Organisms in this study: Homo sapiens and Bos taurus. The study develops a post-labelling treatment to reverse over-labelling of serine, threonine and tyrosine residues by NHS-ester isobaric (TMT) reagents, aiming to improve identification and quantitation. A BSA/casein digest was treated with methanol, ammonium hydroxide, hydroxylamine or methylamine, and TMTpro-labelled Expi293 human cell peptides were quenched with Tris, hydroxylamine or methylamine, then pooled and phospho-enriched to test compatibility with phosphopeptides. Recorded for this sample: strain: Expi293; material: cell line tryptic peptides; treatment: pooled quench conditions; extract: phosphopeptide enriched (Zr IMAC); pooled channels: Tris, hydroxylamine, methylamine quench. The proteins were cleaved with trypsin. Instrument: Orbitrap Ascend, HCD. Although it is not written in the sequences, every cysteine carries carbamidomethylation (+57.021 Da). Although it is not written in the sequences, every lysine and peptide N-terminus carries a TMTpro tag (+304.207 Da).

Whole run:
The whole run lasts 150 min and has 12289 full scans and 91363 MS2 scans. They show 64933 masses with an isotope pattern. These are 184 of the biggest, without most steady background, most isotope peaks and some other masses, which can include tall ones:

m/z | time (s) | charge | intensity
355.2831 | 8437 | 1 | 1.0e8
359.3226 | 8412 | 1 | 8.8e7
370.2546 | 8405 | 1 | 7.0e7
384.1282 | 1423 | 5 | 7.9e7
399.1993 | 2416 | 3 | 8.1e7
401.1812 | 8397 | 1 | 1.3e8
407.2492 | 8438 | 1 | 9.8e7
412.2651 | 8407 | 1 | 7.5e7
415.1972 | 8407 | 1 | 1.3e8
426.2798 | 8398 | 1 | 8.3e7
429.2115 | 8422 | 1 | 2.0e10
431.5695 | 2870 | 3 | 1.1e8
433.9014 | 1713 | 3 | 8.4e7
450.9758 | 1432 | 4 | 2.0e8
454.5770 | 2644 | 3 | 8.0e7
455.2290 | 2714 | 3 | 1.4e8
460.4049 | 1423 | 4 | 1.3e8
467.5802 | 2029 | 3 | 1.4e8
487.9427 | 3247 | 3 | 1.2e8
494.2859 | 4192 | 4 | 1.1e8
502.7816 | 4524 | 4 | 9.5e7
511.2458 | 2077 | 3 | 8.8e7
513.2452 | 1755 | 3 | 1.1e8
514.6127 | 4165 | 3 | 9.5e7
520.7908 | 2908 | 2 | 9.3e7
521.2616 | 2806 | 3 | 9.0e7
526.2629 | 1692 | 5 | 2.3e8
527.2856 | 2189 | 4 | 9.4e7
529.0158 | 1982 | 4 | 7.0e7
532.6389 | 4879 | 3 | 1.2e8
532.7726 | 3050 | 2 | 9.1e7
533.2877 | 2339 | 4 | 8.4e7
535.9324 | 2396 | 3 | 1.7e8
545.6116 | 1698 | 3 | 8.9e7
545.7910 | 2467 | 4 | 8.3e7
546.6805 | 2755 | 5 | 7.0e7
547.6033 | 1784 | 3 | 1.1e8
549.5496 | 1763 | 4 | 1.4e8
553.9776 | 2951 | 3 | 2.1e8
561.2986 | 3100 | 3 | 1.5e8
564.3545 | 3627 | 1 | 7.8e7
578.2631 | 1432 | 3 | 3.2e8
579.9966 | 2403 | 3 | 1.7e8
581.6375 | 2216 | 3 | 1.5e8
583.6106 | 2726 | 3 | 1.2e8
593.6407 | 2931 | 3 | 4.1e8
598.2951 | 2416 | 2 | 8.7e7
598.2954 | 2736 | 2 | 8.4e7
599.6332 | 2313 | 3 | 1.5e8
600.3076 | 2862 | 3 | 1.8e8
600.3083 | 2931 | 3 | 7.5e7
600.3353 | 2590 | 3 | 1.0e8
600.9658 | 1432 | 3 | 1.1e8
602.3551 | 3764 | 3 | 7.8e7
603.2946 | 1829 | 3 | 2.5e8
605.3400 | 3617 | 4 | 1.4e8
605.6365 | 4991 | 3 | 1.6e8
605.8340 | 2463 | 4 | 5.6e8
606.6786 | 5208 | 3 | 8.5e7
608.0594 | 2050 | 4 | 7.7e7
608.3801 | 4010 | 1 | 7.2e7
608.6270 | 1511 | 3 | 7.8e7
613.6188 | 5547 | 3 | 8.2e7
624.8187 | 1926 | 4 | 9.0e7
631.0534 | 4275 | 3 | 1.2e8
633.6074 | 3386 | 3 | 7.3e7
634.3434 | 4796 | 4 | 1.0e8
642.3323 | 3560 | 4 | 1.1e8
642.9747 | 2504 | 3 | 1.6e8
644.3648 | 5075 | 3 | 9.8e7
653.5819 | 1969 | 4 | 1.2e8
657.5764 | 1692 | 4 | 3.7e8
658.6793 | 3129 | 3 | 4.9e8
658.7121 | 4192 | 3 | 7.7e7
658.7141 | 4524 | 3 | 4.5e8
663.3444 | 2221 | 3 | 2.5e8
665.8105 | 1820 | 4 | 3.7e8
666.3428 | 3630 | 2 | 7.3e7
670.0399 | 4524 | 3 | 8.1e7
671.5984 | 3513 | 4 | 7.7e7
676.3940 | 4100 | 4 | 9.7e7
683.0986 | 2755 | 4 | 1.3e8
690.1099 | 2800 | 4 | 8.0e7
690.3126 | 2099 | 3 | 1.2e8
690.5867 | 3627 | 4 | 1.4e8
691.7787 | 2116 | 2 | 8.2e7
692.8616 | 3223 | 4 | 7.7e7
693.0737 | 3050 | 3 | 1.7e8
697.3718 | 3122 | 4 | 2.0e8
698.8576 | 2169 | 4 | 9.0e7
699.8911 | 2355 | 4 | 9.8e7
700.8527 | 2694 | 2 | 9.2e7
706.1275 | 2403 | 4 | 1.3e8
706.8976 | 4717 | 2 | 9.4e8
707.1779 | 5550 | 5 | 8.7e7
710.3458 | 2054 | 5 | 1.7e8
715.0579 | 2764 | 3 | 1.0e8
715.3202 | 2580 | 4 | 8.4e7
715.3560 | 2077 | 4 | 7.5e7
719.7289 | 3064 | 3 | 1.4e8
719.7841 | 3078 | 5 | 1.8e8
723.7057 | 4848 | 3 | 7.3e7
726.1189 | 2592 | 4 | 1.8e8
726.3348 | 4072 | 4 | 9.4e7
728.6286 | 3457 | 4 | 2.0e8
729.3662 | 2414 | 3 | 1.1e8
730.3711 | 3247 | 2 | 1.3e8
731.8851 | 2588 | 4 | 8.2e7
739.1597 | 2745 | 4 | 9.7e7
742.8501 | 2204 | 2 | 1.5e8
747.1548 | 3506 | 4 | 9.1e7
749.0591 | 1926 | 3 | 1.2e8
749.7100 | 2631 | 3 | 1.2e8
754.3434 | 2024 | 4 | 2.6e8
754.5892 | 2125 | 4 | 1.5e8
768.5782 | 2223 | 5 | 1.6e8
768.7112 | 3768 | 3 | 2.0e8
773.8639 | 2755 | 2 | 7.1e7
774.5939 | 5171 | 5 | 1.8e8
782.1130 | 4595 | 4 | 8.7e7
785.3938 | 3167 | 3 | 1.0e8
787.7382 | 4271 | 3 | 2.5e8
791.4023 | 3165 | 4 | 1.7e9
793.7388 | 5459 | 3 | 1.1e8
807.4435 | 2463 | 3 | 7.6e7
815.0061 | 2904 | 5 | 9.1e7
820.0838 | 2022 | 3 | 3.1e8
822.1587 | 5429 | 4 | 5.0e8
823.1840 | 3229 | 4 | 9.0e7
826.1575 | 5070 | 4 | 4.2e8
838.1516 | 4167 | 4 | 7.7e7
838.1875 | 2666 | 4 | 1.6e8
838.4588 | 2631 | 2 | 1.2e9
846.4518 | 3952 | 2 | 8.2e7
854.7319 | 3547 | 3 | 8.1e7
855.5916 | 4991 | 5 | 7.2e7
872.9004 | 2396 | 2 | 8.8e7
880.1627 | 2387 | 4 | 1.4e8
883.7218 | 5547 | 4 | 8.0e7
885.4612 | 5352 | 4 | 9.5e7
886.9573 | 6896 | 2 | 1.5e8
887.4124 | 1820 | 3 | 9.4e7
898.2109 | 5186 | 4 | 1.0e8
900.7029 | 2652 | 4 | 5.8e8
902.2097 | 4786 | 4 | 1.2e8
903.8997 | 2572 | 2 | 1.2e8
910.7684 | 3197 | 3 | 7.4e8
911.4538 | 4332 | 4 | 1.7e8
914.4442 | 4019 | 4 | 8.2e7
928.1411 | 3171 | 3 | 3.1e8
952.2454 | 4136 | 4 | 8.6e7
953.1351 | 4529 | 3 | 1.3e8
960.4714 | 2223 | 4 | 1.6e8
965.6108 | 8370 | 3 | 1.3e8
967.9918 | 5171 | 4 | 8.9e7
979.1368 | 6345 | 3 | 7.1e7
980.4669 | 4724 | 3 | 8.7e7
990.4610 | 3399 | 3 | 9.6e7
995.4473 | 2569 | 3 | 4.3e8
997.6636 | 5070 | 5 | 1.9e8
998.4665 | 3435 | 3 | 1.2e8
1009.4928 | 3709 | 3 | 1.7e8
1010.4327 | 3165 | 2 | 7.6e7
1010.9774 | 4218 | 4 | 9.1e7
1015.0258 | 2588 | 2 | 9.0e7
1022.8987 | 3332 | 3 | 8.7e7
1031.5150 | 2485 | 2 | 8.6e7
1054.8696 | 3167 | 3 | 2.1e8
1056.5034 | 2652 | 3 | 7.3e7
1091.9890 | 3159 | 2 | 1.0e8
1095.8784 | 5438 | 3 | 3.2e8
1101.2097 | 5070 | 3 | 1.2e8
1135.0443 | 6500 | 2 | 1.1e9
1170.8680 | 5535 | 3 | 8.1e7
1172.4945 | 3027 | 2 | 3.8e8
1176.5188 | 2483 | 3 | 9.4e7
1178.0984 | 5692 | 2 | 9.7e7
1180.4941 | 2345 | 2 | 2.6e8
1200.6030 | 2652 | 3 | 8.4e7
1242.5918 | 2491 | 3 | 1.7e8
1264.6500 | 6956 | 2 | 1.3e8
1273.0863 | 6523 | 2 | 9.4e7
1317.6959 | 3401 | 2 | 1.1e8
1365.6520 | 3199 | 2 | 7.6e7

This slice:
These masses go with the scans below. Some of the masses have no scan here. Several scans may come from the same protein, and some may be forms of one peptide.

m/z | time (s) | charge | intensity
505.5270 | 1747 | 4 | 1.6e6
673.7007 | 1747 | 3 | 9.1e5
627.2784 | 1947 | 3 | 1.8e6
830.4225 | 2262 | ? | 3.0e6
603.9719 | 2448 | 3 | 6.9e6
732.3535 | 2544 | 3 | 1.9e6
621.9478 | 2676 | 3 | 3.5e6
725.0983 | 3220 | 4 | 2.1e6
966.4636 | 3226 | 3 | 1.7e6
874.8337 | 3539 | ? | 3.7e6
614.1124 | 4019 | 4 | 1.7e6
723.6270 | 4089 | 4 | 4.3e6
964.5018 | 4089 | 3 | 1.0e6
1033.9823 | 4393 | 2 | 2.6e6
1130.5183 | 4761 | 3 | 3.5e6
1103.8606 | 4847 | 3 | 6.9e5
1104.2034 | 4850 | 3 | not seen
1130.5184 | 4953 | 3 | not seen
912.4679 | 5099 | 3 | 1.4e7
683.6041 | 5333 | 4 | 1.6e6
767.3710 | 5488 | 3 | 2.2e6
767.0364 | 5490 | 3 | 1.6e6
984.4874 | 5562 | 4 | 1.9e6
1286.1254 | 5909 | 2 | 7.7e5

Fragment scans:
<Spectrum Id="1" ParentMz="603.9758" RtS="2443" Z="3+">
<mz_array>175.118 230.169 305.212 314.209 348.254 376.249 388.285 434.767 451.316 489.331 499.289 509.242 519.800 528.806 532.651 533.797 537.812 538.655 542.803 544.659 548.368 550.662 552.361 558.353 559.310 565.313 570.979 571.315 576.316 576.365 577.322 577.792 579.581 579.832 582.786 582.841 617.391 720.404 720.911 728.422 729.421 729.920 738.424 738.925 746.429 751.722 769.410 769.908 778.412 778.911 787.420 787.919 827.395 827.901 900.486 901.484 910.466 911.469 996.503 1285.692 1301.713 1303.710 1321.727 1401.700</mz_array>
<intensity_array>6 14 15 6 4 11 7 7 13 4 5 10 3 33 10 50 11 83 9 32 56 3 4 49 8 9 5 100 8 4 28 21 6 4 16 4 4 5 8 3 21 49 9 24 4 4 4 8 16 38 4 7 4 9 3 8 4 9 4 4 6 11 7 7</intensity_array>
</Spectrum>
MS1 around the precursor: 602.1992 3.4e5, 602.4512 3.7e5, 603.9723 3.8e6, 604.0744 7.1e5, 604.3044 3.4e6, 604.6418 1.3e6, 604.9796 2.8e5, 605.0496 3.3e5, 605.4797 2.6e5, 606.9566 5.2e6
Ranked matches:
1) ALS(ph)PGRES(ph)PK (99%)
Protein: T-box transcription factor TBX2 (TBX2, Q13207)
Annotated peaks: 571.315 [p-H3PO4³⁺] | 548.368 [y2] | 558.353 [b3-H3PO4] | 528.806 [y7-H3PO4²⁺] | 577.792 [y7²⁺] | 582.786 [b8-H3PO4²⁺] | 305.212 [whole tag] | 451.316 [y1] | 376.249 [b1] | 434.767 [b6-H3PO4²⁺] | 499.289 [b7-H3PO4²⁺] | 348.254 [a1] | 489.331 [b2] | 746.429 [y4-H3PO4] | 617.391 [y3-H3PO4]

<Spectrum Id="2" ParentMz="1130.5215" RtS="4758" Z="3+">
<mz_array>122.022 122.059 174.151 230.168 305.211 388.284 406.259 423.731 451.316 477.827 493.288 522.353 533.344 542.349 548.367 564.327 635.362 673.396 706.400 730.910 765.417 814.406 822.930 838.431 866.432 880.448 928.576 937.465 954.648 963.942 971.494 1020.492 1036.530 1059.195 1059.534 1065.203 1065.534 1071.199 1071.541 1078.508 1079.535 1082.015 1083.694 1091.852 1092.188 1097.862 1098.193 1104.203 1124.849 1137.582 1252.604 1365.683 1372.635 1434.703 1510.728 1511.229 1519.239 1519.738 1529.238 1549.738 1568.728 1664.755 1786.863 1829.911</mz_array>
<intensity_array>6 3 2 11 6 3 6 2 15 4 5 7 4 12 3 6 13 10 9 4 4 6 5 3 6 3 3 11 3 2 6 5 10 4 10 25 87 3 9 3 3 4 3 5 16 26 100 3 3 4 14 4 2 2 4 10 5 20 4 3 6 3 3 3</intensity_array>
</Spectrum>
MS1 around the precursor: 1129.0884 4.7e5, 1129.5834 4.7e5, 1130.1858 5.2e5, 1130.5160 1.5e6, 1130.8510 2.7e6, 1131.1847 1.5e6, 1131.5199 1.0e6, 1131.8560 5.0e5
Ranked matches:
1) TSAAACAVTDLS(ph)DDS(ph)DFDEKAK (99%)
Protein: Something about silencing protein 10 (UTP3, Q9NQZ2)
Annotated peaks: 1097.862 [p-H3PO4³⁺] | 451.316 [y1] | 1252.604 [b10] | 635.362 [b4] | 542.349 [y4²⁺] | 937.465 [b7] | 1036.530 [b8] | 673.396 [y6²⁺] | 706.400 [b5] | 522.353 [y2] | 406.259 [b1] | 305.211 [whole tag] | 814.406 [y8²⁺] | 564.327 [b3] | 866.432 [b6] | 1020.492 [y12-H3PO4²⁺] | 822.930 [y9-H3PO4²⁺] | 493.288 [b2] | 477.827 [y3²⁺] | 1137.582 [b9] | 533.344 [y4-H2O²⁺] | 765.417 [y8-H3PO4²⁺] | 730.910 [y7²⁺] | 1365.683 [b11] | 1124.849 [p-NH3³⁺] | 1083.694 [y4] | 880.448 [y10-H3PO4²⁺] | 838.431 [a6] | 1549.738 [b13-H3PO4] | 954.648 [y3] | 1664.755 [b14-H3PO4] | 963.942 [y11-H3PO4²⁺] | 1434.703 [b12-H3PO4]

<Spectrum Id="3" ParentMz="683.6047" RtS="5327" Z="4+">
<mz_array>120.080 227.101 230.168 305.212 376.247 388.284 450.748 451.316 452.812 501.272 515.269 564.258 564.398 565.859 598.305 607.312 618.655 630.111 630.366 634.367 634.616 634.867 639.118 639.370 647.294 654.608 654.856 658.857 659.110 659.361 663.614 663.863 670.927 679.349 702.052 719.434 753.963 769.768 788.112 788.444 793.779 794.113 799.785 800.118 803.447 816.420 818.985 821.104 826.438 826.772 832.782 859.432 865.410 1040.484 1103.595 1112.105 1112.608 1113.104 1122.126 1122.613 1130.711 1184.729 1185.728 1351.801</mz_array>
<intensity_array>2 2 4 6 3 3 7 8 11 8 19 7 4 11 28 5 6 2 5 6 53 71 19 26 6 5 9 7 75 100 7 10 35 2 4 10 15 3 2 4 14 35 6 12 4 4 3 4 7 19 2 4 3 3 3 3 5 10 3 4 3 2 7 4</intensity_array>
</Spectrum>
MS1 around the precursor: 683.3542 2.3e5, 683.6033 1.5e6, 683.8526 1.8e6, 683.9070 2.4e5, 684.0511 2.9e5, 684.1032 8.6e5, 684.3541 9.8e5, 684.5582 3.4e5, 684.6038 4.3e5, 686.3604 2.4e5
Ranked matches:
1) AAGGNS(ph)REPS(ph)PLPELALRK (90%)
Protein: T-box transcription factor TBX2 (TBX2, Q13207)
Annotated peaks: 659.361 [p-H3PO4⁴⁺ 13C] | 659.110 [p-H3PO4⁴⁺] | 670.927 [y9²⁺] | 515.269 [b8-H3PO4²⁺] | 753.963 [y11-H3PO4²⁺] | 565.859 [y7²⁺] | 452.812 [y5²⁺] | 451.316 [y1] | 450.748 [b7-H3PO4²⁺] | 564.258 [b8²⁺] | 305.212 [whole tag] | 647.294 [b10-H3PO4²⁺] | 865.410 [b14-H3PO4²⁺] | 376.247 [b1] | 1130.711 [y7] | 679.349 [p-NH3⁴⁺]

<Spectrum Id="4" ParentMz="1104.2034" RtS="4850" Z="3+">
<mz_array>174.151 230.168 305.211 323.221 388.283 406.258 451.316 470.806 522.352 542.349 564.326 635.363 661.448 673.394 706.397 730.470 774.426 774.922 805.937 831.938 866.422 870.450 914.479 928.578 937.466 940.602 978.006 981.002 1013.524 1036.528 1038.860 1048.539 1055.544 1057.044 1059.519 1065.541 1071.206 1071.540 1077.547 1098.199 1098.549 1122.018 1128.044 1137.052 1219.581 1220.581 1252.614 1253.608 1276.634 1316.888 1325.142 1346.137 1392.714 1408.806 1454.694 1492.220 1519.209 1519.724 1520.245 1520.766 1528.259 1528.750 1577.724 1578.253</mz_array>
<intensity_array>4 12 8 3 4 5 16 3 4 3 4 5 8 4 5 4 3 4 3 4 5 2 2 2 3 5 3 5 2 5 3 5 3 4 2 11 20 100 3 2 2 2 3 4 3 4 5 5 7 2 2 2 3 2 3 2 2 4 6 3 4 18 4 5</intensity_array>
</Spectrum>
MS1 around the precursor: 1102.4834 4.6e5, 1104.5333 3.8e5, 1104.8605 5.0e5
Ranked matches:
1) TSAAACAVTDLS(ph)DDSDFDEKAK as its M+1 isotope (90%)
2) TSAAACAVT(ph)DLSDDSDFDEKAK as its M+1 isotope (5%)
3) TSAAACAVTDLSDDS(ph)DFDEKAK as its M+1 isotope (5%)
Protein: Something about silencing protein 10 (UTP3, Q9NQZ2)
Annotated peaks under the best match: 1071.540 [p-H3PO4³⁺ 13C] | 1071.206 [p-H3PO4³⁺] | 451.316 [y1] | 305.211 [whole tag] | 635.363 [b4] | 706.397 [b5] | 1036.528 [b8] | 1253.608 [y17-H3PO4²⁺] | 406.258 [b1] | 866.422 [b6] | 1252.614 [b10] | 564.326 [b3] | 522.352 [y2] | 673.394 [y6²⁺] | 831.938 [y9²⁺] | 774.922 [y8²⁺ 13C] | 542.349 [y4²⁺] | 774.426 [y8²⁺] | 937.466 [b7]

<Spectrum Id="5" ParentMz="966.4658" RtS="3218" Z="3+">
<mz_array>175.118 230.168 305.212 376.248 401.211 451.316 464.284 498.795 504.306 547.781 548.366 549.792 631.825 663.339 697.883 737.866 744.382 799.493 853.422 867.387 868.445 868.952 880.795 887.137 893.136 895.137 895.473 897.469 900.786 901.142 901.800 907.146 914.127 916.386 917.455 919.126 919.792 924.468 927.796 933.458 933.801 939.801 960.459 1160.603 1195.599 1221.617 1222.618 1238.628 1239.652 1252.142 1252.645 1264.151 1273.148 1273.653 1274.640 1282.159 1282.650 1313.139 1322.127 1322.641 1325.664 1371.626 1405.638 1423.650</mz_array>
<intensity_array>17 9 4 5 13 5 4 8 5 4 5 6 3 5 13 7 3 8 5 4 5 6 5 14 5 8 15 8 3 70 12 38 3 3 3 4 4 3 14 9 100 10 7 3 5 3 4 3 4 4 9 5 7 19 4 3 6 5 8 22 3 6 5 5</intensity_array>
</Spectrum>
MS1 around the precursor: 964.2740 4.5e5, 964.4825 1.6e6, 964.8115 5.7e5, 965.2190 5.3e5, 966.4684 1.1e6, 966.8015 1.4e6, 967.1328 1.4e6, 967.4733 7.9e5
Ranked matches:
1) AGAPLGRS(ph)PAPDSAS(ph)PTRLTEPER (80%)
2) AGAPLGRS(ph)PAPDS(ph)ASPTRLTEPER (5%)
Protein: T-box transcription factor TBX2 (TBX2, Q13207)
Annotated peaks under the best match: 933.801 [p-H3PO4³⁺] | 175.118 [y1] | 401.211 [y3] | 498.795 [b8-H3PO4²⁺] | 737.866 [b12²⁺] | 960.459 [p-H2O³⁺] | 549.792 [y9²⁺] | 504.306 [b3] | 1423.650 [y12] | 376.248 [b1] | 1405.638 [y12-H2O] | 663.339 [y12-H3PO4²⁺] | 853.422 [y16-H3PO4²⁺] | 1313.139 [b23-H3PO4²⁺] | 464.284 [b7²⁺] | 305.212 [whole tag] | 547.781 [b8²⁺] | 1325.664 [y12-H3PO4] | 631.825 [b10²⁺] | 1238.628 [y11-H3PO4] | 744.382 [y6]

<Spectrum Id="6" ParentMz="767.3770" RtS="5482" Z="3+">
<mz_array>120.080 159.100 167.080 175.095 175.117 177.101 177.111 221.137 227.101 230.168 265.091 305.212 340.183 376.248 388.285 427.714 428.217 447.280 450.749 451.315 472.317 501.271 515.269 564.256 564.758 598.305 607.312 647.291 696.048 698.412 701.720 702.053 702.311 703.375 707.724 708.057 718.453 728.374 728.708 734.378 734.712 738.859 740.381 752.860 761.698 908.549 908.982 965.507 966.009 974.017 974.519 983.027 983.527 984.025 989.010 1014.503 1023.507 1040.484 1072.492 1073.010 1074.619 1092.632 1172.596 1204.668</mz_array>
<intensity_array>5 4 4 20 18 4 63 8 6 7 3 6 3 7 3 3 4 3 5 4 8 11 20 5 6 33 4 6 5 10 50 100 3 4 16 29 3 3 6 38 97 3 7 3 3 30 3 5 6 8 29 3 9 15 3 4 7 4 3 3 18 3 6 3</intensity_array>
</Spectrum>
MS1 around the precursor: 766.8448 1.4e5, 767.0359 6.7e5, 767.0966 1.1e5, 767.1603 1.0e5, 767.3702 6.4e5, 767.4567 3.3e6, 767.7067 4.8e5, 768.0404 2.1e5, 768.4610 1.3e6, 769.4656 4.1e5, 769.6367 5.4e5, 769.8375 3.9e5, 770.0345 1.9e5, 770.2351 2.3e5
Ranked matches:
1) AAGGNS(ph)REPS(ph)PLPELALR as its M+1 isotope (80%)
Protein: T-box transcription factor TBX2 (TBX2, Q13207), if the peptide is right
Annotated peaks: 734.712 [p-H3PO4³⁺ 13C] | 734.378 [p-H3PO4³⁺] | 908.549 [y8] | 515.269 [b8-H3PO4²⁺] | 175.117 [y1] | 1074.619 [y10-H3PO4] | 698.412 [y6] | 472.317 [y4] | 376.248 [b1] | 305.212 [whole tag] | 1172.596 [y10] | 647.291 [b10-H3PO4²⁺] | 564.758 [b8²⁺ 13C] | 450.749 [b7-H3PO4²⁺] | 564.256 [b8²⁺] | 447.280 [b2] | 340.183 [int(LPE)]

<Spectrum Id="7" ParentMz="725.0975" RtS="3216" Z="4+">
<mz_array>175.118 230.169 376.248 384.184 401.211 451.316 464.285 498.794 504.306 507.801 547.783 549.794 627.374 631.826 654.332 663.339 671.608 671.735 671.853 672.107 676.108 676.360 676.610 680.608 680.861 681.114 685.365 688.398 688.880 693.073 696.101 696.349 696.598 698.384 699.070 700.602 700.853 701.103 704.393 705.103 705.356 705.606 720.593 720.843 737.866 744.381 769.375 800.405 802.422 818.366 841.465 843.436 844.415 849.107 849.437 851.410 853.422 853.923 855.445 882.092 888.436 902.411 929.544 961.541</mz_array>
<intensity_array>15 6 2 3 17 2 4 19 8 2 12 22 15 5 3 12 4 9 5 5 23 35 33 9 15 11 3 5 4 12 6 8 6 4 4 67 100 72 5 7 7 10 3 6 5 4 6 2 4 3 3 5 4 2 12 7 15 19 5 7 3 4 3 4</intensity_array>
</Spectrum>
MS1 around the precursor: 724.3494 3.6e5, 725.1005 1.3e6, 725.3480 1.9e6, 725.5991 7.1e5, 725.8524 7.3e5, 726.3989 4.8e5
Ranked matches:
1) AGAPLGRS(ph)PAPDSAS(ph)PTRLTEPER (80%)
2) AGAPLGRS(ph)PAPDS(ph)ASPTRLTEPER (5%)
Protein: T-box transcription factor TBX2 (TBX2, Q13207)
Annotated peaks under the best match: 700.853 [p-H3PO4⁴⁺ 13C] | 701.103 [p-H3PO4⁴⁺ 13C2] | 700.602 [p-H3PO4⁴⁺] | 549.794 [y9²⁺] | 498.794 [b8-H3PO4²⁺] | 853.923 [y16-H3PO4²⁺ 13C] | 401.211 [y3] | 853.422 [y16-H3PO4²⁺] | 175.118 [y1] | 663.339 [y12-H3PO4²⁺] | 547.783 [b8²⁺] | 504.306 [b3] | 851.410 [b15-H3PO4²⁺] | 720.843 [p-NH3⁴⁺] | 769.375 [y14-H3PO4²⁺] | 631.826 [b10²⁺] | 737.866 [b12²⁺] | 688.880 [b12-H3PO4²⁺] | 902.411 [y16²⁺] | 744.381 [y6] | 464.285 [b7²⁺] | 384.184 [y3-NH3] | 720.593 [p-H2O⁴⁺] | 818.366 [y14²⁺] | 376.248 [b1]

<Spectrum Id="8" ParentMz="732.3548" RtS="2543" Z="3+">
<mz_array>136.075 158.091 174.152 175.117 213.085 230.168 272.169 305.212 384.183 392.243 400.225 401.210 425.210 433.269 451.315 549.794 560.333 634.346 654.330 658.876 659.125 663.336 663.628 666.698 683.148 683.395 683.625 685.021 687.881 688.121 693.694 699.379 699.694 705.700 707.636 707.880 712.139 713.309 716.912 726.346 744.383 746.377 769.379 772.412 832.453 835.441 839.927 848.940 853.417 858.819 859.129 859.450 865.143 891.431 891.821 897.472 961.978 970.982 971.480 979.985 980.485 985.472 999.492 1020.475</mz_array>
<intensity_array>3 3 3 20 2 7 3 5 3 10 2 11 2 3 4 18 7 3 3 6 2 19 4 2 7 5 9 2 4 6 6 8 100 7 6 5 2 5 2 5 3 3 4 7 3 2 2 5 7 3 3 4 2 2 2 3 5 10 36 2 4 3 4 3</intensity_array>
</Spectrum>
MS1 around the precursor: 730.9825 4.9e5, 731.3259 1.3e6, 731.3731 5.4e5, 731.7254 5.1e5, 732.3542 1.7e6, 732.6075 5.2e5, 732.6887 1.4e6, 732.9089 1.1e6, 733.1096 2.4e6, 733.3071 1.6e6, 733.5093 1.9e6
Ranked matches:
1) SPAPDSAS(ph)PTRLTEPER (90%)
2) SPAPDS(ph)ASPTRLTEPER (10%)
Protein: T-box transcription factor TBX2 (TBX2, Q13207)
Annotated peaks under the best match: 699.694 [p-H3PO4³⁺] | 175.117 [y1] | 663.336 [y12-H3PO4²⁺] | 549.794 [y9²⁺] | 401.210 [y3] | 392.243 [b1] | 853.417 [y16-H3PO4²⁺] | 772.412 [b5] | 560.333 [b3] | 961.978 [b16-H3PO4²⁺] | 305.212 [whole tag] | 726.346 [b11²⁺] | 848.940 [b14-H3PO4²⁺] | 769.379 [y14-H3PO4²⁺] | 859.450 [b6] | 999.492 [b8-H3PO4] | 384.183 [y3-NH3] | 158.091 [y1-NH3] | 897.472 [b15-H3PO4²⁺] | 744.383 [y6] | 213.085 [int(PD)]

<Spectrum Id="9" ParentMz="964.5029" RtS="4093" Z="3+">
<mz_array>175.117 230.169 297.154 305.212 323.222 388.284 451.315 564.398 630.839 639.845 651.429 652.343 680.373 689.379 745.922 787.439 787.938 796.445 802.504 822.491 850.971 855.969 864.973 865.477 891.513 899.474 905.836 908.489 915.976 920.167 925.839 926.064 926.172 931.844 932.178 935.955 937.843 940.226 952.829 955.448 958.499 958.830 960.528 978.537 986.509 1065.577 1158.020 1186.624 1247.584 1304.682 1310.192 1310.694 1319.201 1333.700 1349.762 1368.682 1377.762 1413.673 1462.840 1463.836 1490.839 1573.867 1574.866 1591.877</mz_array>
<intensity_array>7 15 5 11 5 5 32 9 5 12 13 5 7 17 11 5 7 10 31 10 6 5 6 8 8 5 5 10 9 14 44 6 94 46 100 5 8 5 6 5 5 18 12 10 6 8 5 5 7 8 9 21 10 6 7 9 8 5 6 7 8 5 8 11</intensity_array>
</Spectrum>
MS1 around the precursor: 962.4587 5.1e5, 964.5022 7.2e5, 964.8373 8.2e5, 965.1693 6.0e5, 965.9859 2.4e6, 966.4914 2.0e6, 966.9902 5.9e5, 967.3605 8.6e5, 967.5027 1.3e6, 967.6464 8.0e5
Ranked matches:
1) RLIDSSGSASVLTHSSS(ph)GNSLK (85%)
2) RLIDSSGSASVLTHSS(ph)SGNSLK (15%)
Protein: Oxysterol-binding protein-related protein 9 (OSBPL9, Q96SU4)
Annotated peaks under the best match: 932.178 [p-H3PO4³⁺ 13C] | 931.844 [p-H3PO4³⁺] | 451.315 [y1] | 802.504 [b4] | 958.830 [p-NH3³⁺] | 689.379 [b11²⁺] | 651.429 [y3] | 639.845 [b10²⁺] | 1591.877 [b13] | 305.212 [whole tag] | 745.922 [b12²⁺] | 908.489 [b15²⁺] | 822.491 [y5] | 978.537 [y7-H3PO4] | 796.445 [b13²⁺] | 564.398 [y2] | 1490.839 [b12] | 1377.762 [b11] | 1574.866 [b13-NH3] | 1065.577 [y8-H3PO4] | 865.477 [b14²⁺ 13C] | 891.513 [y6-H3PO4] | 1349.762 [a11] | 680.373 [b11-H2O²⁺] | 1463.836 [a12 13C] | 787.938 [b13-NH3²⁺] | 864.973 [b14²⁺] | 986.509 [b17-H3PO4²⁺] | 1462.840 [a12] | 1573.867 [b13-H2O] | 630.839 [b10-H2O²⁺] | 787.439 [b13-H2O²⁺] | 652.343 [y10-H3PO4²⁺] | 855.969 [b14-H2O²⁺] | 958.499 [p-H2O³⁺]

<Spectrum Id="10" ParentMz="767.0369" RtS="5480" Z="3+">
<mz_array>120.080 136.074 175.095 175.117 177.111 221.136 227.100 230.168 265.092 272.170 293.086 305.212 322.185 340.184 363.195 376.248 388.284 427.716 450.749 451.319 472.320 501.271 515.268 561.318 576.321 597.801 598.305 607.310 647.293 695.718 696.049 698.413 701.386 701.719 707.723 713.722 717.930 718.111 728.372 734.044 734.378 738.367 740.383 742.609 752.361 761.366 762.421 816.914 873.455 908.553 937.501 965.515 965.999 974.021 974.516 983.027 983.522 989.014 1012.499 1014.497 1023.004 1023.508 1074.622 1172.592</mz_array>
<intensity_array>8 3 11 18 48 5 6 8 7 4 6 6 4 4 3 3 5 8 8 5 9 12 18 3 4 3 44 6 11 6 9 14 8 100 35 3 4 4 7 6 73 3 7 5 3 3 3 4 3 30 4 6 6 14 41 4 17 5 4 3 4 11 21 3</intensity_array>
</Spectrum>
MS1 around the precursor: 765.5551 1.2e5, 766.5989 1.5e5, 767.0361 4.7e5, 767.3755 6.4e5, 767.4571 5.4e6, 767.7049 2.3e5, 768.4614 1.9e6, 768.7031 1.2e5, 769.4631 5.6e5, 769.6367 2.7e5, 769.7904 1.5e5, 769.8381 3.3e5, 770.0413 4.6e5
Ranked matches:
1) AAGGNS(ph)REPS(ph)PLPELALR (90%)
Protein: T-box transcription factor TBX2 (TBX2, Q13207)
Annotated peaks: 734.378 [p-H3PO4³⁺] | 908.553 [y8] | 1074.622 [y10-H3PO4] | 515.268 [b8-H3PO4²⁺] | 175.117 [y1] | 698.413 [y6] | 647.293 [b10-H3PO4²⁺] | 472.320 [y4] | 450.749 [b7-H3PO4²⁺] | 305.212 [whole tag] | 340.184 [int(LPE)] | 1172.592 [y10] | 752.361 [b12-H3PO4²⁺] | 761.366 [p-NH3³⁺] | 376.248 [b1]

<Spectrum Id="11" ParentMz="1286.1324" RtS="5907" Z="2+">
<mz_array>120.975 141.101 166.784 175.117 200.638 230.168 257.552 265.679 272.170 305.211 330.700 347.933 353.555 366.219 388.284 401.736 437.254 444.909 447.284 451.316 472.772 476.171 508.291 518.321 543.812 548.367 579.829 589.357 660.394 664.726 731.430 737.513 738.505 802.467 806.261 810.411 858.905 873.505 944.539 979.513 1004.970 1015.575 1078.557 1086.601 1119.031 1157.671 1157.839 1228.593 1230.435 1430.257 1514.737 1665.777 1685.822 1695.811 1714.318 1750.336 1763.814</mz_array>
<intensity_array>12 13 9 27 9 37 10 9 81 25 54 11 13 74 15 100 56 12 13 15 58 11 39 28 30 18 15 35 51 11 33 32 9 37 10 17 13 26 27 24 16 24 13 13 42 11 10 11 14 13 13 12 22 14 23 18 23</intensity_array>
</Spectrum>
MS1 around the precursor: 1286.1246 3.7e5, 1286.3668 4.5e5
Ranked matches:
1) AAAAAAAAAAAPPAPPEGAS(ph)PGDSAR (50%)
2) AAAAAAAAAAAPPAPPEGASPGDS(ph)AR (40%)
Protein: Caskin-1 (CASKIN1, Q8WXD9)
Annotated peaks under the best match: 660.394 [b5] | 802.467 [b7] | 589.357 [b4] | 731.430 [b6] | 518.321 [b3] | 944.539 [b9] | 175.117 [y1] | 873.505 [b8] | 305.211 [whole tag] | 1015.575 [b10] | 447.284 [b2]

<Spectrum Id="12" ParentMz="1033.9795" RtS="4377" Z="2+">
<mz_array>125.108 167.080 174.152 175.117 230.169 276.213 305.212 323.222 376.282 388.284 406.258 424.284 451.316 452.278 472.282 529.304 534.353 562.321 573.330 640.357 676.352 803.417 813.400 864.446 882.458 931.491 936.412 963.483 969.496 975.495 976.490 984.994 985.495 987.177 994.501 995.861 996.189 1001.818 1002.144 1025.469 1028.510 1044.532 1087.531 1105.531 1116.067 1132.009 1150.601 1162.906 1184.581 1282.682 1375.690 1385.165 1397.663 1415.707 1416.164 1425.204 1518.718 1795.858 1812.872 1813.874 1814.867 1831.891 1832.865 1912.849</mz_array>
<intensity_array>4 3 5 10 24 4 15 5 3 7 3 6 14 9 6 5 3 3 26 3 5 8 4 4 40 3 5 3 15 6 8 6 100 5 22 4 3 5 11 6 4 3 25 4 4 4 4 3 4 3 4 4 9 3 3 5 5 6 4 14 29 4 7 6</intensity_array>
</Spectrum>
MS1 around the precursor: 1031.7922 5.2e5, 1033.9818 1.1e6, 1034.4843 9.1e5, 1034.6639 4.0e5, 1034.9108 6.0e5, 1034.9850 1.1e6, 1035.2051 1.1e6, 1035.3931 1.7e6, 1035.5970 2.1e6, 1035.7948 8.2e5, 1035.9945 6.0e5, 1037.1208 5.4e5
Ranked matches:
1) FSTYS(ph)QSPPDTPSLR (70%)
2) FSTYSQS(ph)PPDTPSLR (25%)
Protein: Rho family-interacting cell polarization regulator 1 (RIPOR1, Q6ZS17)
Annotated peaks under the best match: 882.458 [y8] | 573.330 [y5] | 1087.531 [b7-H3PO4] | 969.496 [y9] | 305.212 [whole tag] | 175.117 [y1] | 452.278 [b1] | 803.417 [b4] | 472.282 [y4] | 424.284 [a1] | 984.994 [p-H3PO4²⁺] | 1025.469 [p-NH3²⁺] | 864.446 [y8-H2O] | 1184.581 [b8-H3PO4] | 640.357 [b3]

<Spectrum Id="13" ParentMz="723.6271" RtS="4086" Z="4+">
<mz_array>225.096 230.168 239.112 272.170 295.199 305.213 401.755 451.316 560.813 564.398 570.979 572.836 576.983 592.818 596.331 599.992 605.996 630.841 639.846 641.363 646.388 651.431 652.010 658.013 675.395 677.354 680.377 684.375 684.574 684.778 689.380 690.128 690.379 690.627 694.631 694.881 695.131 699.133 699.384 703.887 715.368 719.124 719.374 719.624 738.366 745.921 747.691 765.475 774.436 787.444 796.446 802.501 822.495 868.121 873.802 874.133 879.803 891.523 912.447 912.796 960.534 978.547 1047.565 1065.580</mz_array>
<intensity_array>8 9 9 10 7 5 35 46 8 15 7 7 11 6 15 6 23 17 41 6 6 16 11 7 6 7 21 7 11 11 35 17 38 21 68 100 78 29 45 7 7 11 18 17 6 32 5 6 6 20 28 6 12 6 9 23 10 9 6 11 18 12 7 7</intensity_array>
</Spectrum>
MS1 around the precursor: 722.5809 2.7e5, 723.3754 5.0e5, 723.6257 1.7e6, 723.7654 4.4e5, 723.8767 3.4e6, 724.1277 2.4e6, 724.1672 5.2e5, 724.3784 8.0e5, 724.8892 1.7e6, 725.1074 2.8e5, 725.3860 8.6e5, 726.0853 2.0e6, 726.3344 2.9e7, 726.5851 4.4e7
Same neutral mass as scan 9, in a different charge state and at about the same time. Recurring here: that scan's b10²⁺, b11²⁺, b12²⁺, b13²⁺, y1, y2, y3 and y5.
Ranked matches:
1) RLIDSSGSASVLTHSSS(ph)GNSLK (50%)
2) RLIDSSGSASVLTHSS(ph)SGNSLK (30%)
3) RLIDSSGSASVLTHS(ph)SSGNSLK (15%)
Protein: Oxysterol-binding protein-related protein 9 (OSBPL9, Q96SU4)
Annotated peaks under the best match: 451.316 [y1] | 699.384 [p-H3PO4⁴⁺ 13C] | 639.846 [b10²⁺] | 689.380 [b11²⁺] | 401.755 [b4²⁺] | 745.921 [b12²⁺] | 699.133 [p-H3PO4⁴⁺] | 796.446 [b13²⁺] | 605.996 [b15³⁺] | 680.377 [b11-H2O²⁺] | 787.444 [b13-H2O²⁺] | 719.374 [p-NH3⁴⁺] | 630.841 [b10-H2O²⁺] | 719.624 [p-NH3⁴⁺ 13C] | 651.431 [y3] | 596.331 [b9²⁺] | 564.398 [y2] | 822.495 [y5] | 978.547 [y7-H3PO4] | 719.124 [p-H2O⁴⁺] | 576.983 [b14³⁺] | 239.112 [int(TH)] | 560.813 [b8²⁺] | 225.096 [int(HS)] | 1065.580 [y8-H3PO4] | 765.475 [y4] | 802.501 [b4] | 747.691 [b19³⁺] | 305.213 [whole tag]

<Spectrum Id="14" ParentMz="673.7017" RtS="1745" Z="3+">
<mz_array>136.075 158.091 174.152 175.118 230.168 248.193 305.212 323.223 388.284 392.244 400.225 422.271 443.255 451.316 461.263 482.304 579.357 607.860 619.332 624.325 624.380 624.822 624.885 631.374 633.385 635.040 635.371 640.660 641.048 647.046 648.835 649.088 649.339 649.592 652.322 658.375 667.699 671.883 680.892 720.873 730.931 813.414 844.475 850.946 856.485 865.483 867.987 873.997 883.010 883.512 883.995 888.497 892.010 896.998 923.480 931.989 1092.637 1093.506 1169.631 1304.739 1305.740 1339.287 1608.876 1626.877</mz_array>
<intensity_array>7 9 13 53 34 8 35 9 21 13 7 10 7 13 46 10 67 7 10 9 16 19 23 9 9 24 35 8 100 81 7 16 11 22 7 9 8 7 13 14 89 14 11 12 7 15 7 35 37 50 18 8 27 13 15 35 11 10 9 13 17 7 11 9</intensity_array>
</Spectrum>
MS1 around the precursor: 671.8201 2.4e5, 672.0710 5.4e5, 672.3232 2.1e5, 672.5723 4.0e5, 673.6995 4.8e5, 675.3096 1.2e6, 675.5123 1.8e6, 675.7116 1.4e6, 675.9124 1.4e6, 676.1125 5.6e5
Ranked matches:
1) SS(ph)PSKHQPPPIR (99%)
Protein: Dihydropyrimidinase-related protein 1 (CRMP1, Q14194)
Annotated peaks: 641.048 [p-H3PO4³⁺] | 730.931 [y10²⁺] | 579.357 [y5] | 175.118 [y1] | 461.263 [b2-H3PO4] | 873.997 [b11-H3PO4²⁺] | 305.212 [whole tag] | 720.873 [b7²⁺] | 392.244 [b1] | 844.475 [y7] | 482.304 [y4] | 158.091 [y1-NH3] | 667.699 [p-H2O³⁺] | 671.883 [b7-H3PO4²⁺] | 607.860 [b6-H3PO4²⁺]

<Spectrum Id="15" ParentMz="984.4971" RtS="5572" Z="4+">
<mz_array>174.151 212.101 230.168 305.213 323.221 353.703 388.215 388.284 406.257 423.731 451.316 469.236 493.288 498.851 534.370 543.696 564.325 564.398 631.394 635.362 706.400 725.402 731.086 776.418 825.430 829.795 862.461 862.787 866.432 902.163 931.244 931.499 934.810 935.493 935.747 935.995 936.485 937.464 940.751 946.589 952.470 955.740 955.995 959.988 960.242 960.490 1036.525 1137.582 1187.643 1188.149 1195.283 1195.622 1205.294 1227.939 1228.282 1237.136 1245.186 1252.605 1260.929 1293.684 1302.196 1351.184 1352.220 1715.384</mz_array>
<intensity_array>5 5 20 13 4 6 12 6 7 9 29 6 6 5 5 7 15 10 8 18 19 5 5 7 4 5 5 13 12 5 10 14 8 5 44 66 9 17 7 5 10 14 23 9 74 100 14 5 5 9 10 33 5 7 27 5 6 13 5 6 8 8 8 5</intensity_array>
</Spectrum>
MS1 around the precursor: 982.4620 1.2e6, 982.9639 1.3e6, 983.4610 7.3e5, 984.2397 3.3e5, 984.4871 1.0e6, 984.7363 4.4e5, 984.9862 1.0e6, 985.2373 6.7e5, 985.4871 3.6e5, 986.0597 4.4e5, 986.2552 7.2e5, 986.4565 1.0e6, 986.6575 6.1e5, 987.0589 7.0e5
Relative to scan 2, the neutral mass is about 545.42 Da heavier. Recurring here: that scan's b4, b5, b6, b7, b8, b9, b10 and y1.
Ranked matches:
1) TSAAACAVTDLS(ph)DDS(ph)DFDEKAKLK (90%)
Protein: Something about silencing protein 10 (UTP3, Q9NQZ2)
Annotated peaks: 451.316 [y1] | 706.400 [b5] | 635.362 [b4] | 937.464 [b7] | 564.325 [b3] | 1036.525 [b8] | 305.213 [whole tag] | 1252.605 [b10] | 866.432 [b6] | 564.398 [y2] | 959.988 [p-H3PO4⁴⁺] | 406.257 [b1] | 543.696 [y6³⁺] | 493.288 [b2] | 1137.582 [b9] | 498.851 [y3²⁺] | 534.370 [y4²⁺]

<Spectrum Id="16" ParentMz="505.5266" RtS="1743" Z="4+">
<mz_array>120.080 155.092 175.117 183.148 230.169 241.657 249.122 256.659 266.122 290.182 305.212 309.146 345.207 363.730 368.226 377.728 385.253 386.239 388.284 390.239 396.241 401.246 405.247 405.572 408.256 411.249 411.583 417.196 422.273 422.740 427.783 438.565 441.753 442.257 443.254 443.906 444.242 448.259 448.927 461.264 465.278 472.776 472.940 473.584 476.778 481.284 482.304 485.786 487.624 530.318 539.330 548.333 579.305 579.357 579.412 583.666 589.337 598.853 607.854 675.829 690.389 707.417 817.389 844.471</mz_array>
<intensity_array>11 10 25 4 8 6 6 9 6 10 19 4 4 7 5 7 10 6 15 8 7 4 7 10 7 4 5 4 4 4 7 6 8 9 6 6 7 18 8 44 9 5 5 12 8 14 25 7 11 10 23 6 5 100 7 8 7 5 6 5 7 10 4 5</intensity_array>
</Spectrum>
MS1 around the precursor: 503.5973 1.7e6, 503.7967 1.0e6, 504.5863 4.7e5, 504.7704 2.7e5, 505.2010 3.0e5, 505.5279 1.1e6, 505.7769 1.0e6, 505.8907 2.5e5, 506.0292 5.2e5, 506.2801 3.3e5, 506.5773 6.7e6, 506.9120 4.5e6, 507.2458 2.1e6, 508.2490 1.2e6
The same neutral mass as scan 14, in a different charge state and at about the same time. Shared peaks include that scan's y1, y4, y5 and y7.
Ranked matches:
1) SS(ph)PSKHQPPPIR (60%)
2) S(ph)SPSKHQPPPIR (35%)
Protein: Dihydropyrimidinase-related protein 1 (CRMP1, Q14194)
Annotated peaks under the best match: 579.357 [y5] | 461.264 [b2-H3PO4] | 175.117 [y1] | 482.304 [y4] | 539.330 [b5-H3PO4²⁺] | 305.212 [whole tag] | 487.624 [y10³⁺] | 707.417 [y6] | 385.253 [y3] | 290.182 [y5²⁺] | 465.278 [y4-NH3] | 690.389 [y6-NH3] | 405.247 [int(PPPI)] | 266.122 [int(HQ)] | 607.854 [b6-H3PO4²⁺] | 241.657 [y4²⁺] | 579.305 [b5-H2O²⁺] | 844.471 [y7] | 368.226 [y3-NH3] | 422.740 [y7²⁺]

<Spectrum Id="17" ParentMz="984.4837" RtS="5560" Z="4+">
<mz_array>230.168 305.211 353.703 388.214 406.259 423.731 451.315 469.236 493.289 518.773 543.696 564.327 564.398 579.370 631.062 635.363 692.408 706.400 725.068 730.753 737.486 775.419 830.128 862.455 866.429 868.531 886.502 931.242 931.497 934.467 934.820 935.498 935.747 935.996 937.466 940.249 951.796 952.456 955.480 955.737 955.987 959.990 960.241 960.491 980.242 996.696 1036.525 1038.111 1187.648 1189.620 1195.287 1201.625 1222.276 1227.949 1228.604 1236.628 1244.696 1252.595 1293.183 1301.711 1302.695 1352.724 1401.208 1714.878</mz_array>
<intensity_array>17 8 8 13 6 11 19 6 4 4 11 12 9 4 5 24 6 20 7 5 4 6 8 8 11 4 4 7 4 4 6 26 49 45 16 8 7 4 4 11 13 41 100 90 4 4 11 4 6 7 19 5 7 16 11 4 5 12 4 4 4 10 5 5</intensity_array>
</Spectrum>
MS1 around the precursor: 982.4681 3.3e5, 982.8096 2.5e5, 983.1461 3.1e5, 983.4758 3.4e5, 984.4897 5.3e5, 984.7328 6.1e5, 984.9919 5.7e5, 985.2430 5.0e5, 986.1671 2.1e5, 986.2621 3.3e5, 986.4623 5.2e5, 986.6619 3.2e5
Same precursor as scan 15 and at about the same time. The peaks in common include scan 15's b5, b6, b7, b8, b10, y1, y2 and y6³⁺.
Ranked matches:
1) TSAAACAVTDLS(ph)DDS(ph)DFDEKAKLK (98%)
Protein: Something about silencing protein 10 (UTP3, Q9NQZ2)
Annotated peaks: 960.241 [p-H3PO4⁴⁺ 13C] | 960.491 [p-H3PO4⁴⁺ 13C2] | 959.990 [p-H3PO4⁴⁺] | 635.363 [b4] | 706.400 [b5] | 451.315 [y1] | 937.466 [b7] | 1252.595 [b10] | 564.327 [b3] | 1036.525 [b8] | 866.429 [b6] | 543.696 [y6³⁺] | 564.398 [y2] | 305.211 [whole tag] | 725.068 [y10³⁺] | 406.259 [b1] | 1401.208 [y16-H3PO4²⁺] | 631.062 [y8³⁺] | 1236.628 [y13-H3PO4²⁺] | 1038.111 [y10-H3PO4²⁺] | 996.696 [y3] | 1293.183 [y14-H3PO4²⁺] | 493.289 [b2]

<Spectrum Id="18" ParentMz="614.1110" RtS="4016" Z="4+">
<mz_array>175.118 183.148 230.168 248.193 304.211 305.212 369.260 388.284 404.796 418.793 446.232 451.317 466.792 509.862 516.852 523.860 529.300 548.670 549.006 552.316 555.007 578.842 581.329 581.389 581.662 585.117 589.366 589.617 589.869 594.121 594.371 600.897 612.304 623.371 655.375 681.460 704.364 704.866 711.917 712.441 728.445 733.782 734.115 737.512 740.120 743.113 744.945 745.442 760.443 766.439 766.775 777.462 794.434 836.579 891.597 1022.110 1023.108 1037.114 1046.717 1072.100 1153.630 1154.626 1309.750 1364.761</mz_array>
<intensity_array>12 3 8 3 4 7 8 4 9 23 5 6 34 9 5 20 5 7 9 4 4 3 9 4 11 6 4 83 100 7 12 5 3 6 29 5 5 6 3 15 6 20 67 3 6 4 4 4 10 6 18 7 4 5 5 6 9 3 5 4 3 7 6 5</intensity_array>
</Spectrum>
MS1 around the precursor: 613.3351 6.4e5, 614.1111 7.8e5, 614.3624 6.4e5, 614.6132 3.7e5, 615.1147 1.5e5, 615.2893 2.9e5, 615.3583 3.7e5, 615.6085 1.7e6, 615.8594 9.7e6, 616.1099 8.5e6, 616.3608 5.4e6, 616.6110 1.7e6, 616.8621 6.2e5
Ranked matches:
1) KVPLPGPGS(ph)PEVKR (99%)
Protein: Caskin-1 (CASKIN1, Q8WXD9)
Annotated peaks: 589.869 [p-H3PO4⁴⁺ 13C] | 589.617 [p-H3PO4⁴⁺] | 466.792 [y5²⁺] | 655.375 [y10-H3PO4²⁺] | 418.793 [b2²⁺] | 523.860 [b4²⁺] | 712.441 [b9-H3PO4²⁺] | 175.118 [y1] | 760.443 [b13³⁺] | 369.260 [b1²⁺] | 305.212 [whole tag] | 704.866 [y10²⁺ 13C] | 1309.750 [y10-H3PO4] | 600.897 [b6²⁺] | 704.364 [y10²⁺] | 836.579 [b2] | 1046.717 [b4] | 304.211 [y2²⁺] | 711.917 [y11-H3PO4²⁺] | 737.512 [b1]

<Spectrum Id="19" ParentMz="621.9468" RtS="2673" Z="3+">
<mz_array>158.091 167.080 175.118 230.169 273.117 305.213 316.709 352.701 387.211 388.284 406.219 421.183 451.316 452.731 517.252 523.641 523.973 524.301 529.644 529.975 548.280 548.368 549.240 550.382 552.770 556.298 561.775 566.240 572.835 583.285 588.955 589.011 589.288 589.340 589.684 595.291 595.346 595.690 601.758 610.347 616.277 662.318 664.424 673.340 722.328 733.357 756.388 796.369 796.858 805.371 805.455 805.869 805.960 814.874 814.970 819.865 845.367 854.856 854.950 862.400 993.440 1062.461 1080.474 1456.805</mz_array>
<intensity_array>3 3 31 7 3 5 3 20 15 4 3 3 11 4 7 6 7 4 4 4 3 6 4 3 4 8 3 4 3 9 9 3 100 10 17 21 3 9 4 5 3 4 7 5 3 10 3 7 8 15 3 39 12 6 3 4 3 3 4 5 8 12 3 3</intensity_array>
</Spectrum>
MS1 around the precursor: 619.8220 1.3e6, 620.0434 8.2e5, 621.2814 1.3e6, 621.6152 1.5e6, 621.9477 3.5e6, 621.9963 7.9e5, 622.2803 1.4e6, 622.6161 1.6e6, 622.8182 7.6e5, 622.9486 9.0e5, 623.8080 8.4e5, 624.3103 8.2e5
Ranked matches:
1) RQDS(ph)MEALQMDR (99%)
Protein: TRAF3-interacting protein 1 (TRAF3IP1, Q8TDR0)
Annotated peaks: 589.288 [p-H3PO4³⁺] | 175.118 [y1] | 352.701 [b3²⁺] | 387.211 [b4-H3PO4²⁺] | 1062.461 [y9-H3PO4] | 733.357 [y6] | 993.440 [y8] | 796.369 [b11-H3PO4²⁺] | 517.252 [b6-H3PO4²⁺] | 862.400 [y7] | 673.340 [b9-H3PO4²⁺] | 305.213 [whole tag] | 662.318 [y5] | 566.240 [b6²⁺] | 601.758 [b7²⁺] | 549.240 [y4] | 552.770 [b7-H3PO4²⁺] | 452.731 [b5-H3PO4²⁺] | 722.328 [b9²⁺] | 273.117 [y2-NH3] | 421.183 [y3] | 158.091 [y1-NH3] | 845.367 [b11²⁺]

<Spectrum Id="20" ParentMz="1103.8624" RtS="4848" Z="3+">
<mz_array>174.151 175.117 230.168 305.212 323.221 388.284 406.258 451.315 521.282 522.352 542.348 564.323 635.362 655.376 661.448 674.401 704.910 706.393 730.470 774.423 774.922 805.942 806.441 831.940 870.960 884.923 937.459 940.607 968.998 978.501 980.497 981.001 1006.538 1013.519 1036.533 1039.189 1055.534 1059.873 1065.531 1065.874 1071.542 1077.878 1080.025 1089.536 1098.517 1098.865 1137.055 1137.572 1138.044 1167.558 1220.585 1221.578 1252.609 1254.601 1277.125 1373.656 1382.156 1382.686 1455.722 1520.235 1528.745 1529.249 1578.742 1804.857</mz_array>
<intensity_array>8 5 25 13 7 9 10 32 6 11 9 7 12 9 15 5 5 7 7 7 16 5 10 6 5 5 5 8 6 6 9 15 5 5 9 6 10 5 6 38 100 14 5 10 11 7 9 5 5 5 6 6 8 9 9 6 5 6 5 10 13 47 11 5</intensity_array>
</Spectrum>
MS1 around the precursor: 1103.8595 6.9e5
Against scan 2, the neutral mass is about 79.98 Da lighter. Recurring here: that scan's b5, b7, b8, b9, b10, y1, y2 and y4²⁺. Moved by the same mass, divided by the ion's charge: that scan's y8²⁺ to 774.423.
Ranked matches:
1) TSAAACAVTDLS(ph)DDSDFDEKAK (95%)
Protein: Something about silencing protein 10 (UTP3, Q9NQZ2)
Annotated peaks: 451.315 [y1] | 981.001 [y12-H3PO4²⁺ 13C] | 305.212 [whole tag] | 635.362 [b4] | 522.352 [y2] | 406.258 [b1] | 980.497 [y12-H3PO4²⁺] | 542.348 [y4²⁺] | 1036.533 [b8] | 1252.609 [b10] | 706.393 [b5] | 774.423 [y8²⁺] | 564.323 [b3] | 831.940 [y9²⁺] | 1137.572 [b9] | 937.459 [b7]

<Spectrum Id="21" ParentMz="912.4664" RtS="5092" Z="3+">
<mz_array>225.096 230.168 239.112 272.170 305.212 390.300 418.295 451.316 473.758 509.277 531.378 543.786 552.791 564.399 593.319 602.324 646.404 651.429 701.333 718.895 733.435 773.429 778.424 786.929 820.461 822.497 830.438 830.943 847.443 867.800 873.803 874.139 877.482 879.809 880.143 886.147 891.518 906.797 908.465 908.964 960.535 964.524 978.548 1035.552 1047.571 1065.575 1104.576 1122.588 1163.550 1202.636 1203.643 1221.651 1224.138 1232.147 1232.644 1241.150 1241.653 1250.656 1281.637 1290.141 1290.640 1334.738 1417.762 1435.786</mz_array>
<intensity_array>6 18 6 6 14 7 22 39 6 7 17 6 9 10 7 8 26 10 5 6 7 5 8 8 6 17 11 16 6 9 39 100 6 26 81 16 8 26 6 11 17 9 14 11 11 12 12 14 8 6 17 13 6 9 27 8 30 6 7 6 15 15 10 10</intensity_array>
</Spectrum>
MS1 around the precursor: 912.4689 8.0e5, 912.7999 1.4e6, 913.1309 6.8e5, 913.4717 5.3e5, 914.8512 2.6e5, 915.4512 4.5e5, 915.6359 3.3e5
Against scan 9, the neutral mass is about 156.11 Da lighter. The peaks in common include that scan's y1, y2, y3 and y5. Moved by the same mass, divided by the ion's charge: scan 9's b4 to 646.404 (b3 here), b11 to 1221.651 (b10 here), b12 to 1334.738 (b11 here), b13 to 1435.786 (b12 here), b14²⁺ to 786.929 (b13²⁺ here).
Ranked matches:
1) LIDSSGSASVLTHSSS(ph)GNSLK (95%)
2) LIDSSGSASVLTHSS(ph)SGNSLK (5%)
Protein: Oxysterol-binding protein-related protein 9 (OSBPL9, Q96SU4)
Annotated peaks under the best match: 451.316 [y1] | 646.404 [b3] | 906.797 [p-NH3³⁺] | 879.809 [p-H3PO4³⁺] | 418.295 [b1] | 531.378 [b2] | 822.497 [y5] | 1203.643 [b10-H2O] | 830.943 [b14²⁺ 13C] | 1334.738 [b11] | 1122.588 [b9] | 305.212 [whole tag] | 978.548 [y7-H3PO4] | 1221.651 [b10] | 1065.575 [y8-H3PO4] | 1104.576 [b9-H2O] | 908.964 [b16-H3PO4²⁺ 13C] | 1035.552 [b8] | 830.438 [b14²⁺] | 651.429 [y3] | 564.399 [y2] | 1417.762 [b12-H2O] | 1435.786 [b12] | 964.524 [b7] | 1163.550 [y8] | 891.518 [y6-H3PO4] | 786.929 [b13²⁺] | 733.435 [b4] | 390.300 [a1] | 908.465 [b16-H3PO4²⁺] | 239.112 [int(TH)] | 1202.636 [y9-H3PO4] | 225.096 [int(HS)] | 820.461 [b5] | 877.482 [b6] | 701.333 [y10²⁺]

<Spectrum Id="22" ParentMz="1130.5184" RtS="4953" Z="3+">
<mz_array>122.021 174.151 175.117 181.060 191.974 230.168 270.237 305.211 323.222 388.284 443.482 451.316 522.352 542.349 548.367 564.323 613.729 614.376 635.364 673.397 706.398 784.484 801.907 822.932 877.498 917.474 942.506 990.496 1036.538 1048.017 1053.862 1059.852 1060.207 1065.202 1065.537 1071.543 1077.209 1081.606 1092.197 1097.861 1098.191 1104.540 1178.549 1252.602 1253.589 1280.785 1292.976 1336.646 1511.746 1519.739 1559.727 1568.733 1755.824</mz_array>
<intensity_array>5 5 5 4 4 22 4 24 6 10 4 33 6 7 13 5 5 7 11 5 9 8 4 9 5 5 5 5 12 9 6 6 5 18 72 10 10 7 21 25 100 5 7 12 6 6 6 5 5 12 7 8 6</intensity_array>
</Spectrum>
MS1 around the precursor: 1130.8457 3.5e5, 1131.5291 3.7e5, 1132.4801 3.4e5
The same precursor as scan 2, but 3 min later. Recurring here: that scan's b4, b5, b8, b10, y1, y2, y4²⁺ and y6²⁺.
Ranked matches:
1) TSAAACAVTDLS(ph)DDS(ph)DFDEKAK (90%)
Protein: Something about silencing protein 10 (UTP3, Q9NQZ2)
Annotated peaks: 451.316 [y1] | 1097.861 [p-H3PO4³⁺] | 305.211 [whole tag] | 1252.602 [b10] | 1036.538 [b8] | 635.364 [b4] | 822.932 [y9-H3PO4²⁺] | 706.398 [b5] | 542.349 [y4²⁺] | 522.352 [y2] | 673.397 [y6²⁺] | 564.323 [b3]

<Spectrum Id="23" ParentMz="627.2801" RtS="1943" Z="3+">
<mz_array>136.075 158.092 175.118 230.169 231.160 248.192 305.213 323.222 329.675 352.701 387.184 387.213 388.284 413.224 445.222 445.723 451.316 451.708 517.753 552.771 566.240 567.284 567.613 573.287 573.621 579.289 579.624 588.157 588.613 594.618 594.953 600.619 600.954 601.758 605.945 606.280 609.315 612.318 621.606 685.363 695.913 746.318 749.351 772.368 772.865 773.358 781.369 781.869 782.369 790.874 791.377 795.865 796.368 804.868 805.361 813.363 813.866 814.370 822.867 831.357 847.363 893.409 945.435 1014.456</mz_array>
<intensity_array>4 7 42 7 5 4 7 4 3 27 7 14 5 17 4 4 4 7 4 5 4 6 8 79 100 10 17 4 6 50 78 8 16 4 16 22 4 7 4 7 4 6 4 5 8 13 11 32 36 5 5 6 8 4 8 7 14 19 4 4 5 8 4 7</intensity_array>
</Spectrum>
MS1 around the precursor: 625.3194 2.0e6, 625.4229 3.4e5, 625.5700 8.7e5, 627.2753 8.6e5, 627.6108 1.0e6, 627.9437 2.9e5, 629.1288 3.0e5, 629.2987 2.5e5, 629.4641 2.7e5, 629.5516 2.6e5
Compared with scan 19, this peptide measures about 16.00 Da heavier. The peaks in common include scan 19's b3²⁺, b6²⁺, b7²⁺ and y1. Moved by the same mass: scan 19's y6 to 749.351.
Ranked matches:
1) RQDS(ph)MEALQM(ox)DR (99%)
Protein: TRAF3-interacting protein 1 (TRAF3IP1, Q8TDR0)
Annotated peaks: 594.953 [p-H3PO4³⁺ 13C] | 594.618 [p-H3PO4³⁺] | 175.118 [y1] | 352.701 [b3²⁺] | 606.280 [p-CH4SO³⁺ 13C] | 605.945 [p-CH4SO³⁺] | 387.213 [b4-H3PO4²⁺] | 158.092 [y1-NH3] | 305.213 [whole tag] | 231.160 [b1²⁺] | 552.771 [b7-H3PO4²⁺] | 945.435 [y8-CH4SO] | 621.606 [p-NH3³⁺] | 566.240 [b6²⁺] | 749.351 [y6] | 609.315 [b8-H3PO4²⁺] | 601.758 [b7²⁺]

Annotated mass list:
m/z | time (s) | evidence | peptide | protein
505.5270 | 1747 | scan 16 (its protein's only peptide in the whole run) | SS(ph)PSKHQPPPIR (site uncertain) | CRMP1 (rests on one peptide)
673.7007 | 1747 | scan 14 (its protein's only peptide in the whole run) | SS(ph)PSKHQPPPIR | CRMP1 (rests on one peptide)
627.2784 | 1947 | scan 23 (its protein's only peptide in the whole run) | RQDS(ph)MEALQM(ox)DR | TRAF3IP1 (rests on one peptide)
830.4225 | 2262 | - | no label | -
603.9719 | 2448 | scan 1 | ALS(ph)PGRES(ph)PK | TBX2
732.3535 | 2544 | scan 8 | SPAPDSAS(ph)PTRLTEPER (site uncertain) | TBX2
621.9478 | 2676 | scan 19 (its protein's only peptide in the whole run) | RQDS(ph)MEALQMDR | TRAF3IP1 (rests on one peptide)
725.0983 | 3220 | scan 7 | AGAPLGRS(ph)PAPDSAS(ph)PTRLTEPER (site uncertain) | TBX2
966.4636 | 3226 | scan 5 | AGAPLGRS(ph)PAPDSAS(ph)PTRLTEPER (site uncertain) | TBX2
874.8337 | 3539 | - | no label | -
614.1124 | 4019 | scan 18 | KVPLPGPGS(ph)PEVKR | CASKIN1
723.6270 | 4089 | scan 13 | RLIDSSGSASVLTHSSS(ph)GNSLK (site uncertain) | OSBPL9
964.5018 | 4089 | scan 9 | RLIDSSGSASVLTHSSS(ph)GNSLK (site uncertain) | OSBPL9
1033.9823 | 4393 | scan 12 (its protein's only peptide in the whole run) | FSTYS(ph)QSPPDTPSLR (site uncertain) | RIPOR1 (rests on one peptide)
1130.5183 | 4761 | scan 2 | TSAAACAVTDLS(ph)DDS(ph)DFDEKAK | UTP3
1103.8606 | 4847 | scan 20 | TSAAACAVTDLS(ph)DDSDFDEKAK | UTP3
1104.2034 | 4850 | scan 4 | TSAAACAVTDLS(ph)DDSDFDEKAK as its M+1 isotope (site uncertain) | UTP3
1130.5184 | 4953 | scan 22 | TSAAACAVTDLS(ph)DDS(ph)DFDEKAK | UTP3
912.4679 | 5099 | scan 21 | LIDSSGSASVLTHSSS(ph)GNSLK (site uncertain) | OSBPL9
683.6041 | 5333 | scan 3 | AAGGNS(ph)REPS(ph)PLPELALRK | TBX2
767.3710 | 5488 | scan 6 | AAGGNS(ph)REPS(ph)PLPELALR as its M+1 isotope (uncertain) | TBX2, if the peptide is right
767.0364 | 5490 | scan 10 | AAGGNS(ph)REPS(ph)PLPELALR | TBX2
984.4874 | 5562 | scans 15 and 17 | TSAAACAVTDLS(ph)DDS(ph)DFDEKAKLK | UTP3
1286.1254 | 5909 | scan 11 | AAAAAAAAAAAPPAPPEGAS(ph)PGDSAR (site uncertain) | CASKIN1

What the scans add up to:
- Scans 1, 3, 5, 7, 8 and 10: 5 peptides of T-box transcription factor TBX2 (TBX2, Q13207). These scans cover residues 372-395, 648-666 and 703-712 of its 712 residues. Scan 6 may belong here too.
- Scans 2, 4, 15, 17, 20 and 22: 2 peptides of Something about silencing protein 10 (UTP3, Q9NQZ2). These scans cover residues 354-377 of its 479 residues.
- Scans 9, 13 and 21: 2 peptides of Oxysterol-binding protein-related protein 9 (OSBPL9, Q96SU4). These scans cover residues 310-331 of its 736 residues.
- Scans 11 and 18: 2 peptides of Caskin-1 (CASKIN1, Q8WXD9). These scans cover residues 1249-1262 and 1345-1370 of its 1431 residues.